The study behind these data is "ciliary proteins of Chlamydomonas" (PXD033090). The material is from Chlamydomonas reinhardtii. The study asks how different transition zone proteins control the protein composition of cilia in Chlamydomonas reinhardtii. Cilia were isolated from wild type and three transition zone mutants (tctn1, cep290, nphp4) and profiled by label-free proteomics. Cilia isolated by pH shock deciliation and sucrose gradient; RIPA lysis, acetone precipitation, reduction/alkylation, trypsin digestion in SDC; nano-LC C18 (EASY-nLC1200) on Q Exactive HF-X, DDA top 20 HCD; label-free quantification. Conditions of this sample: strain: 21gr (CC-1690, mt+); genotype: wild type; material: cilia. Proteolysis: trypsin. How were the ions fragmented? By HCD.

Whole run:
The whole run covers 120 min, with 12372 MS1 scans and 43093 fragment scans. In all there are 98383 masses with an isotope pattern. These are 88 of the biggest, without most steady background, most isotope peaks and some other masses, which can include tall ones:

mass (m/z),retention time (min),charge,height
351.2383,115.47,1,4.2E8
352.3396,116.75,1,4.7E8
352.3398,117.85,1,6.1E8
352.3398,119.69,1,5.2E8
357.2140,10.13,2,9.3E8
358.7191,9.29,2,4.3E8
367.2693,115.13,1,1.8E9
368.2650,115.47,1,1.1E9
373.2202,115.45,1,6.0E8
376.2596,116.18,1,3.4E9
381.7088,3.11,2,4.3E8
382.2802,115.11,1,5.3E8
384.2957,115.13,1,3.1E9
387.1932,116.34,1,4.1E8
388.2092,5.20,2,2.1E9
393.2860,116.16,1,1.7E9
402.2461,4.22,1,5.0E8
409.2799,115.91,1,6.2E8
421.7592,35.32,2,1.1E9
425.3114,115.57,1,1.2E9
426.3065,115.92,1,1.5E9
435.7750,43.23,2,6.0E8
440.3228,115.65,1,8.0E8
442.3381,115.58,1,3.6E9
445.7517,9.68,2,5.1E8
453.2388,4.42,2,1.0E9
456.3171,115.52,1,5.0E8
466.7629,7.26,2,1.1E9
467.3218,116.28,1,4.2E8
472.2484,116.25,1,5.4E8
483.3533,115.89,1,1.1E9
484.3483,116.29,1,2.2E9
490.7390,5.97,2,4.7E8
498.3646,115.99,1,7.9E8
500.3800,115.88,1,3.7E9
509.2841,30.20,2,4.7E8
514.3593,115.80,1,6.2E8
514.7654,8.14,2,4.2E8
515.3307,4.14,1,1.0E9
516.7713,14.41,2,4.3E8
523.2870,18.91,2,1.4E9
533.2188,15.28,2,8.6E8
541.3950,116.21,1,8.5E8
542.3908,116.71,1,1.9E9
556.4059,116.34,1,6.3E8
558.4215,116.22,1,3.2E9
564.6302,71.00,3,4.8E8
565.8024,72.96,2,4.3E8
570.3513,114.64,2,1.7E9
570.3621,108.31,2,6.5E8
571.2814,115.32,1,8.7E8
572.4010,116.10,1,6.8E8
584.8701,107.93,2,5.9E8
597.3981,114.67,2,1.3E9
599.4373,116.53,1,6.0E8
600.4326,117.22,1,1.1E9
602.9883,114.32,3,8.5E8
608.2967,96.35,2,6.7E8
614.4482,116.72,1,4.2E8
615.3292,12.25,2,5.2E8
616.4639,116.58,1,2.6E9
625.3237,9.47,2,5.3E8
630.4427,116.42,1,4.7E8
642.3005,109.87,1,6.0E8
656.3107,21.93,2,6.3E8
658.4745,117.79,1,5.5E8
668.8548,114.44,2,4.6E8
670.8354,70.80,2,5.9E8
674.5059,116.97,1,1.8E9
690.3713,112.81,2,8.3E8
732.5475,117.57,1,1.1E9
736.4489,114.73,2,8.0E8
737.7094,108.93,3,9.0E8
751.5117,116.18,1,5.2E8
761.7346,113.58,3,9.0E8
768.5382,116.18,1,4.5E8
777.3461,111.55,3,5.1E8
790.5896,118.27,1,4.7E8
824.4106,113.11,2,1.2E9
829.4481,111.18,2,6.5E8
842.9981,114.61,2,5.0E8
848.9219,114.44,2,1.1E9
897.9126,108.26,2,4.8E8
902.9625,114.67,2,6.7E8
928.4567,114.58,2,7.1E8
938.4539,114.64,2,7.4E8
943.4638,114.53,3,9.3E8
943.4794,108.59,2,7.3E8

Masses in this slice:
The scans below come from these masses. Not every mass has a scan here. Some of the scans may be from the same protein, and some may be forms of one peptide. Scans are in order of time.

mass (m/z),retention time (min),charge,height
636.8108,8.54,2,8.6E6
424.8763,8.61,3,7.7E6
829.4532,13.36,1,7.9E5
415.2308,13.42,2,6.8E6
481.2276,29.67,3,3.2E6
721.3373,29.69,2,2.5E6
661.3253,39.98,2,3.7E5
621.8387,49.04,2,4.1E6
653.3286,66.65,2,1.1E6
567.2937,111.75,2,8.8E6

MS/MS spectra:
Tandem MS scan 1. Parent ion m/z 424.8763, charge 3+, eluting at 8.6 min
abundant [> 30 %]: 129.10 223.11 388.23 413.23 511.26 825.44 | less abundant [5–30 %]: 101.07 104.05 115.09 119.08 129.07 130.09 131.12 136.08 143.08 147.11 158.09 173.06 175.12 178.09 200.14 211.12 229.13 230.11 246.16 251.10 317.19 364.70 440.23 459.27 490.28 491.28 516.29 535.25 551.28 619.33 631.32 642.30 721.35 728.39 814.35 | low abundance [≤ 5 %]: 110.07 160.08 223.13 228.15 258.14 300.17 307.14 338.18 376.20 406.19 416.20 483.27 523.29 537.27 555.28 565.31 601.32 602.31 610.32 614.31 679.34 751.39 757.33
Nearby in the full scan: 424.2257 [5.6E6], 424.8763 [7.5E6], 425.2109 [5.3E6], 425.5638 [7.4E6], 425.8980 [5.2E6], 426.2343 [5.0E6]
Interpreted peaks: M immonium 104.05, y1-NH3 158.09, y1 175.12, b2-NH3 211.12, b2 228.15, y2-NH3 229.13, y2 246.16, y3-NH3 300.17, y3 317.19, y4 388.23, b4 440.23, y5 459.27, a5 483.27, b5 511.26, y6 516.29, a6 614.31, y7 631.32, b6 642.30, b7 757.33, b8 814.35
Likeliest peptide: ARPDAMDGAAAAR, probability 99%
Protein: SAM domain-containing protein (CHLRE_16g687966v5, A0A2K3CW66)

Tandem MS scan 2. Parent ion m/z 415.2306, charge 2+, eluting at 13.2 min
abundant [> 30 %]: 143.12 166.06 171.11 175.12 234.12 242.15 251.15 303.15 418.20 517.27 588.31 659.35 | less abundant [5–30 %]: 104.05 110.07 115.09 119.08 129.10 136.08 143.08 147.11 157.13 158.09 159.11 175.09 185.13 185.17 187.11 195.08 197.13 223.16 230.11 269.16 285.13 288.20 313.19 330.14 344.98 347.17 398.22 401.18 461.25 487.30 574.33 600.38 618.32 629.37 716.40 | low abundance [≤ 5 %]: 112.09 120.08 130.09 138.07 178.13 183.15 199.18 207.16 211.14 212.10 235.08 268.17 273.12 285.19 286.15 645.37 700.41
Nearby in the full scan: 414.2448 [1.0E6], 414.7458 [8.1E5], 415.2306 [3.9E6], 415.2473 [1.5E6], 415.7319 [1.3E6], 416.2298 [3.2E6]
Interpreted peaks: R-NH3 immonium 112.09, int. AA-CO 115.09, int. AA 143.08, a2 143.12, int. LA-CO 157.13, y1-NH3 158.09, b2 171.11, y1 175.12, int. LA 185.13, b3 242.15, y2-NH3 273.12, a4 285.19, b4 313.19, y3-NH3 330.14, y3 347.17, y4-NH3 401.18, y4 418.20, y5 517.27, y6 588.31, y7 659.35
Likeliest peptide: GLAAVAGDR, probability 99%
Protein: SAM domain-containing protein (CHLRE_16g687966v5, A0A2K3CW66)

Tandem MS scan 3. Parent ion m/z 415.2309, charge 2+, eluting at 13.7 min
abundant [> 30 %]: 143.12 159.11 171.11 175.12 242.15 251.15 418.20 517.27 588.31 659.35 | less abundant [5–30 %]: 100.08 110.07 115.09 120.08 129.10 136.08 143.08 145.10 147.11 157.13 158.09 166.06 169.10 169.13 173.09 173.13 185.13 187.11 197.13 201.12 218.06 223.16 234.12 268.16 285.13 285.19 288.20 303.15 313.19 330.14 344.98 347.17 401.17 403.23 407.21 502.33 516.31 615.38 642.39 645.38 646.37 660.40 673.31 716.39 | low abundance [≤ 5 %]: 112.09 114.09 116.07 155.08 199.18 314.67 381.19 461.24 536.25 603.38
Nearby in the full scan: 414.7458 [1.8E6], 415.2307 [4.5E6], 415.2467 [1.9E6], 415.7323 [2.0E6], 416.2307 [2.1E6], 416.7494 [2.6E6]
Same precursor as scan 2. Shared peaks include that scan's b3, b4, y1, y3, y4, y5, y6 and y7.
Interpreted peaks: R-NH3 immonium 112.09, int. AA-CO 115.09, int. AA 143.08, a2 143.12, int. LA-CO 157.13, y1-NH3 158.09, b2 171.11, y1 175.12, int. LA 185.13, b3 242.15, a4 285.19, b4 313.19, y3-NH3 330.14, y3 347.17, y4-NH3 401.17, y4 418.20, y5 517.27, y6 588.31, y7 659.35
Likeliest peptide: GLAAVAGDR, probability 99%
Protein: SAM domain-containing protein (CHLRE_16g687966v5, A0A2K3CW66)

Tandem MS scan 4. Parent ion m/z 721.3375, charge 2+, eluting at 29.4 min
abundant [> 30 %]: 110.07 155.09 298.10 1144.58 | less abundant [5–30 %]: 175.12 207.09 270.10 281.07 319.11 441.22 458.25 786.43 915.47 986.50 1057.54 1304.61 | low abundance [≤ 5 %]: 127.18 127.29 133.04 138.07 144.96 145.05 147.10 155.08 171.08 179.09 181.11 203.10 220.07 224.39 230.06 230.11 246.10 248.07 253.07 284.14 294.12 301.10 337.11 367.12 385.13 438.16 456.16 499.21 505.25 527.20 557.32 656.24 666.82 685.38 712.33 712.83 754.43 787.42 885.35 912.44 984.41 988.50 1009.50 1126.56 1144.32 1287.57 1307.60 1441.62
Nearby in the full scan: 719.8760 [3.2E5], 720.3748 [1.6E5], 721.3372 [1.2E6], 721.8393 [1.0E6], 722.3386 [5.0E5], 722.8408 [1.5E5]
Interpreted peaks: H immonium 110.07, C(cam) immonium 133.04, y1 175.12, int. C(cam)S-CO 220.07, int. C(cam)S-H2O 230.06, int. TQ 230.11, int. C(cam)S 248.07, a2 270.10, int. PW 284.14, b2 298.10, int. C(cam)SA-H2O 301.10, int. C(cam)SA 319.11, b3-H2O 367.12, b3 385.13, b4-H2O 438.16, y3-NH3 441.22, b4 456.16, y3 458.25, a5 499.21, b5 527.20, y4 557.32, b6 656.24, y5 685.38, parent-H2O^2+ 712.33, parent-NH3^2+ 712.83, y6 786.43, b8 885.35, y7 915.47, b9 984.41, y8 986.50, y9 1057.54, y10-H2O 1126.56, y10 1144.58, y11-NH3 1287.57, y11 1304.61
Likeliest peptide: HC(cam)SAAETQVPWR, probability 99%
Protein: SAM domain-containing protein (CHLRE_16g687966v5, A0A2K3CW66)

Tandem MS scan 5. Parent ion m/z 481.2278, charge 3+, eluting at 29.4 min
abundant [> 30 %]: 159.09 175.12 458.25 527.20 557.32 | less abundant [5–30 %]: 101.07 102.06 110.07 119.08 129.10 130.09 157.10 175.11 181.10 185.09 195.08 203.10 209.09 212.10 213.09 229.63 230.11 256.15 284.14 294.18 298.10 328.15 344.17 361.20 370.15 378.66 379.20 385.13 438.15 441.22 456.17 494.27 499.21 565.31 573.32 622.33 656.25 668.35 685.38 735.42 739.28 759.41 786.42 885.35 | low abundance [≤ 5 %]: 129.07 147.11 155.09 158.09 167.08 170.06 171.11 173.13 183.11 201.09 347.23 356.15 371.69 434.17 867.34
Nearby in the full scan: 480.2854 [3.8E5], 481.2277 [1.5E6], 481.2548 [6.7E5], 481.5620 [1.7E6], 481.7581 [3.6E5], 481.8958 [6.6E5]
The same neutral mass as scan 4, in a different charge state and at about the same time. The peaks in common include scan 4's b5, b6, b8, y1, y3, y4, y5 and y6.
Interpreted peaks: Q immonium 101.07, E immonium 102.06, H immonium 110.07, y1-NH3 158.09, W immonium 159.09, y1 175.12, int. AE 201.09, int. TQ-H2O 212.10, y3^2+ 229.63, int. TQ 230.11, int. PW-CO 256.15, int. PW 284.14, b2 298.10, y2-NH3 344.17, y2 361.20, b7-H2O^2+ 370.15, b3 385.13, b8-H2O^2+ 434.17, b4-H2O 438.15, y3-NH3 441.22, b4 456.17, y3 458.25, a5 499.21, b5 527.20, y4 557.32, b6 656.25, y5-NH3 668.35, y5 685.38, b7-H2O 739.28, y6 786.42, b8-H2O 867.34, b8 885.35
Likeliest peptide: HC(cam)SAAETQVPWR, probability 99%
Protein: SAM domain-containing protein (CHLRE_16g687966v5, A0A2K3CW66)
Probable second peptide in the scan: EPLGAGYVR (2+, m/z 481.26): y4 494.27, y5 565.31, y6 622.33, y7 735.42

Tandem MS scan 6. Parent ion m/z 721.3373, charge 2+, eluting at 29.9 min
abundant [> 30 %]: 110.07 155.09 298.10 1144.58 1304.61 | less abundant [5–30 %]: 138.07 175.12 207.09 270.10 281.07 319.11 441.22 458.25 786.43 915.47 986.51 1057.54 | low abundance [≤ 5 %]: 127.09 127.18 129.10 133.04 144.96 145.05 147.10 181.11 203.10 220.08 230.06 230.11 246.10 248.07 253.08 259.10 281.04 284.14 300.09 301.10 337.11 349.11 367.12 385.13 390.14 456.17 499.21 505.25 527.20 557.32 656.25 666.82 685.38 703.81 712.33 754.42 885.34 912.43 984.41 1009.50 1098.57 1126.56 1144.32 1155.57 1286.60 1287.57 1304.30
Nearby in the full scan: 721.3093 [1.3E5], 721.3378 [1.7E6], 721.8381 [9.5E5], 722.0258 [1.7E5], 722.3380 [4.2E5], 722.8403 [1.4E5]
Same precursor as scan 4. Recurring here: that scan's y4, y5, y6, y7, y8, y9, y10 and y11.
Interpreted peaks: H immonium 110.07, C(cam) immonium 133.04, y1 175.12, int. C(cam)S-CO 220.08, int. C(cam)S-H2O 230.06, int. TQ 230.11, int. C(cam)S 248.07, a2 270.10, int. PW 284.14, b2 298.10, int. C(cam)SA-H2O 301.10, int. C(cam)SA 319.11, b3-H2O 367.12, b3 385.13, int. C(cam)SAA 390.14, y3-NH3 441.22, b4 456.17, y3 458.25, a5 499.21, b5 527.20, y4 557.32, b6 656.25, y5 685.38, parent-H2O^2+ 712.33, y6 786.43, b8 885.34, y7 915.47, b9 984.41, y8 986.51, y9 1057.54, y10-H2O 1126.56, y10 1144.58, y11-H2O 1286.60, y11-NH3 1287.57, y11 1304.61
Likeliest peptide: HC(cam)SAAETQVPWR, probability 99%
Protein: SAM domain-containing protein (CHLRE_16g687966v5, A0A2K3CW66)

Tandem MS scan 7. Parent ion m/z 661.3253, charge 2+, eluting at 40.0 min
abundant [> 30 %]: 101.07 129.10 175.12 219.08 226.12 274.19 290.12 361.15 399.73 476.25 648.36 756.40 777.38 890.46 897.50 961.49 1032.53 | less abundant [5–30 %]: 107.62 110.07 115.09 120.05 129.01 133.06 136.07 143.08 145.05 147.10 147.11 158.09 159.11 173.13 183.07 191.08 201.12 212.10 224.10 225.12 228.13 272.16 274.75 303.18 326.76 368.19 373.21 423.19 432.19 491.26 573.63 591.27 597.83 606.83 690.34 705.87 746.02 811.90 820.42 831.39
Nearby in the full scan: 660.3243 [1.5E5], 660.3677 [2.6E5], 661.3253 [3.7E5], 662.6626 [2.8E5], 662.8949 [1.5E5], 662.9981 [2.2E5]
Interpreted peaks: a2 115.09, b2 143.08, y1-NH3 158.09, int. LS-CO 173.13, y1 175.12, int. AM(ox)-CO 191.08, int. LS 201.12, int. AM(ox) 219.08, b3-CH4SO 226.12, int. ALS 272.16, y2 274.19, b3 290.12, b4 361.15, b5-CH4SO 368.19, b5 432.19, y4 476.25, y5 591.27, y6 690.34, y7 777.38, y8 890.46, y9 961.49, y10 1032.53
Likeliest peptide: AAM(ox)AALSVDSDVR, probability 99%
Protein: SAM domain-containing protein (CHLRE_16g687966v5, A0A2K3CW66)

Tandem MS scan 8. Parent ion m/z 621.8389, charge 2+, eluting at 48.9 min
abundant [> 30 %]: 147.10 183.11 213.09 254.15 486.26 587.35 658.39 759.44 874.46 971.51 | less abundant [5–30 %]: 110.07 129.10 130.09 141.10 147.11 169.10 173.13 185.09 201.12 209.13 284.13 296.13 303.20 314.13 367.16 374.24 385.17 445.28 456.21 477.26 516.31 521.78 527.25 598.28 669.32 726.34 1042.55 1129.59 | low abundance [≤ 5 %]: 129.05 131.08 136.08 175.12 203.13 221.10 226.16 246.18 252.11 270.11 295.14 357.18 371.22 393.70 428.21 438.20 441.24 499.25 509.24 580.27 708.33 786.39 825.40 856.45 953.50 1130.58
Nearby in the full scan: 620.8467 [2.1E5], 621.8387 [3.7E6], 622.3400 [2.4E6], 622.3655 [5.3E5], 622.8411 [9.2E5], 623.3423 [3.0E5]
Interpreted peaks: y1-H2O 129.10, y1-NH3 130.09, int. AP-CO 141.10, y1 147.11, int. AP 169.10, a2 173.13, b2-H2O 183.11, int. PD-CO 185.09, b2 201.12, int. PD 213.09, y2 246.18, b3-H2O 254.15, int. APD 284.13, int. PDT-H2O 296.13, y3 303.20, int. PDT 314.13, y9-H2O^2+ 371.22, y4 374.24, int. APDT 385.17, y5 445.28, int. PDTAA 456.21, y11-H2O^2+ 477.26, y11^2+ 486.26, y6 516.31, y12^2+ 521.78, int. PDTAAA 527.25, y7 587.35, y8 658.39, y9 759.44, y10-H2O 856.45, y10 874.46, y11-H2O 953.50, y11 971.51, y12 1042.55, y13 1129.59
Likeliest peptide: LSAPDTAAAAAGVK, probability 99%
Protein: SAM domain-containing protein (CHLRE_16g687966v5, A0A2K3CW66)

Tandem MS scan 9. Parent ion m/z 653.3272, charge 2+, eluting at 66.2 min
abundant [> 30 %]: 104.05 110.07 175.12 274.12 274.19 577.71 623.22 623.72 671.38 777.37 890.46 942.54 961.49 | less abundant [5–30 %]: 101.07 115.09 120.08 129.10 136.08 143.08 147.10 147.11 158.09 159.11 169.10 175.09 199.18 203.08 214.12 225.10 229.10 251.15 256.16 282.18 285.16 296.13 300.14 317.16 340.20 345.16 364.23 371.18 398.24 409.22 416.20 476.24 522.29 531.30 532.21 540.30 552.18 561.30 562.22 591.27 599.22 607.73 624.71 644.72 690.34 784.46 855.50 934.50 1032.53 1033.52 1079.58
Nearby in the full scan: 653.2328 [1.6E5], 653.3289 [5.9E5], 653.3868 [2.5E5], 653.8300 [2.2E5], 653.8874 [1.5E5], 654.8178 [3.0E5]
Relative to scan 7, this peptide measures about 16.00 Da lighter. Shared peaks include that scan's y2, y4, y5, y6, y7, y8, y9 and y10. Moved by the same mass: scan 7's b3 to 274.12, b4 to 345.16, b5 to 416.20.
Interpreted peaks: M immonium 104.05, a2 115.09, b2 143.08, y1-NH3 158.09, int. AM-CO 175.09, y1 175.12, int. AM 203.08, int. AAL 256.16, b3 274.12, y2 274.19, a4 317.16, b4 345.16, b5 416.20, y4 476.24, y5 591.27, y6 690.34, y7 777.37, y8 890.46, y9 961.49, y10 1032.53
Likeliest peptide: AAMAALSVDSDVR, probability 99%
Protein: SAM domain-containing protein (CHLRE_16g687966v5, A0A2K3CW66)

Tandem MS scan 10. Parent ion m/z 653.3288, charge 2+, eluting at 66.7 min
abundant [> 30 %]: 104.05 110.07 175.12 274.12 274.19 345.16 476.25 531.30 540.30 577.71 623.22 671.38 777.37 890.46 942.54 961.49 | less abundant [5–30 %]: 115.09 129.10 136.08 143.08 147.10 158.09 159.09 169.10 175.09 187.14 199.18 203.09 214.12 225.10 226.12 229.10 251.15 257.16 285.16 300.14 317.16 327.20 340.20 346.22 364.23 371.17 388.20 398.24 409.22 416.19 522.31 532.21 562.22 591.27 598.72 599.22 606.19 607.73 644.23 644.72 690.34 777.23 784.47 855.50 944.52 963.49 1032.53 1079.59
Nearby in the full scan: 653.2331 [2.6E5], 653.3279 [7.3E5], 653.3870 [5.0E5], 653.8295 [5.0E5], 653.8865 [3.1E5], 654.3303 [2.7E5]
Same precursor as scan 9. The peaks in common include that scan's y2, y4, y5, y6, y7, y8, y9 and y10.
Interpreted peaks: M immonium 104.05, a2 115.09, b2 143.08, y1-NH3 158.09, int. AM-CO 175.09, y1 175.12, int. AM 203.09, y2-NH3 257.16, b3 274.12, y2 274.19, a4 317.16, b4 345.16, a5 388.20, b5 416.19, y4 476.25, y5 591.27, y6 690.34, y7 777.37, y8 890.46, y9 961.49, y10 1032.53
Likeliest peptide: AAMAALSVDSDVR, probability 99%
Protein: SAM domain-containing protein (CHLRE_16g687966v5, A0A2K3CW66)

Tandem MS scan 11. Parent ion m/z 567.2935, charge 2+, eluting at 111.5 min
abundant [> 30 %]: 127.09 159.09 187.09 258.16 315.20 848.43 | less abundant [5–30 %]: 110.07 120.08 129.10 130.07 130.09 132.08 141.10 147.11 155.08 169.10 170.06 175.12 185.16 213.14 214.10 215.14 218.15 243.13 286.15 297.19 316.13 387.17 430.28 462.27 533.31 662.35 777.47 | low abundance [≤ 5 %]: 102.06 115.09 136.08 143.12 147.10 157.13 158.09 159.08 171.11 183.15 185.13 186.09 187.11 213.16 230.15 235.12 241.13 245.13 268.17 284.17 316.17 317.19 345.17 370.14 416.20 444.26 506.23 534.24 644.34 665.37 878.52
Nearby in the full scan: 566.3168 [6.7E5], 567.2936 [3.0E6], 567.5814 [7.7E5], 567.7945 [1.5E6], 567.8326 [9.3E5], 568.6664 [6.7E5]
Interpreted peaks: E immonium 102.06, F immonium 120.08, y1-H2O 129.10, y1-NH3 130.09, int. PA-CO 141.10, y1 147.11, W immonium 159.09, int. PA 169.10, y2 218.15, int. FP 245.13, a2 258.16, b2 286.15, y3-H2O 297.19, y3 315.20, int. WE 316.13, int. AFP 316.17, int. WEA 387.17, y7-NH3^2+ 416.20, y4-H2O 444.26, y4 462.27, y5 533.31, int. WEAF 534.24, y6-H2O 644.34, y6 662.35, y7 848.43
Likeliest peptide: VWWEAFPAK, probability 98%
Protein: SAM domain-containing protein (CHLRE_16g687966v5, A0A2K3CW66)
Probable second peptide in the scan: IEIPGLTKPHGFVTPLHLAAR (4+, m/z 567.58): y1 175.12, b2 243.13, y3 317.19, y4 430.28, y7 777.47, y8 878.52

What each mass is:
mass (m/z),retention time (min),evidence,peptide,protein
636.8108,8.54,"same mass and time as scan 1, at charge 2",ARPDAMDGAAAAR,SAM domain-containing protein (A0A2K3CW66)
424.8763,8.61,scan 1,ARPDAMDGAAAAR,SAM domain-containing protein (A0A2K3CW66)
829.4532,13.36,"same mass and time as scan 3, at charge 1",GLAAVAGDR,SAM domain-containing protein (A0A2K3CW66)
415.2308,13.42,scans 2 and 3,GLAAVAGDR,SAM domain-containing protein (A0A2K3CW66)
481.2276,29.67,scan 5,HC(cam)SAAETQVPWR,SAM domain-containing protein (A0A2K3CW66)
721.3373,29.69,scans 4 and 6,HC(cam)SAAETQVPWR,SAM domain-containing protein (A0A2K3CW66)
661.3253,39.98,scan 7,AAM(ox)AALSVDSDVR,SAM domain-containing protein (A0A2K3CW66)
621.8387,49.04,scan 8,LSAPDTAAAAAGVK,SAM domain-containing protein (A0A2K3CW66)
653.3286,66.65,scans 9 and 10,AAMAALSVDSDVR,SAM domain-containing protein (A0A2K3CW66)
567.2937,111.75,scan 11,VWWEAFPAK,SAM domain-containing protein (A0A2K3CW66)

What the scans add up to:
- Scans 1, 2, 3, 4, 5, 6, 7, 8, 9, 10 and 11: 6 peptides of SAM domain-containing protein (CHLRE_16g687966v5, A0A2K3CW66). These scans cover residues 245-258, 339-351, 362-374, 382-390 and 447-467 of its 1307 residues.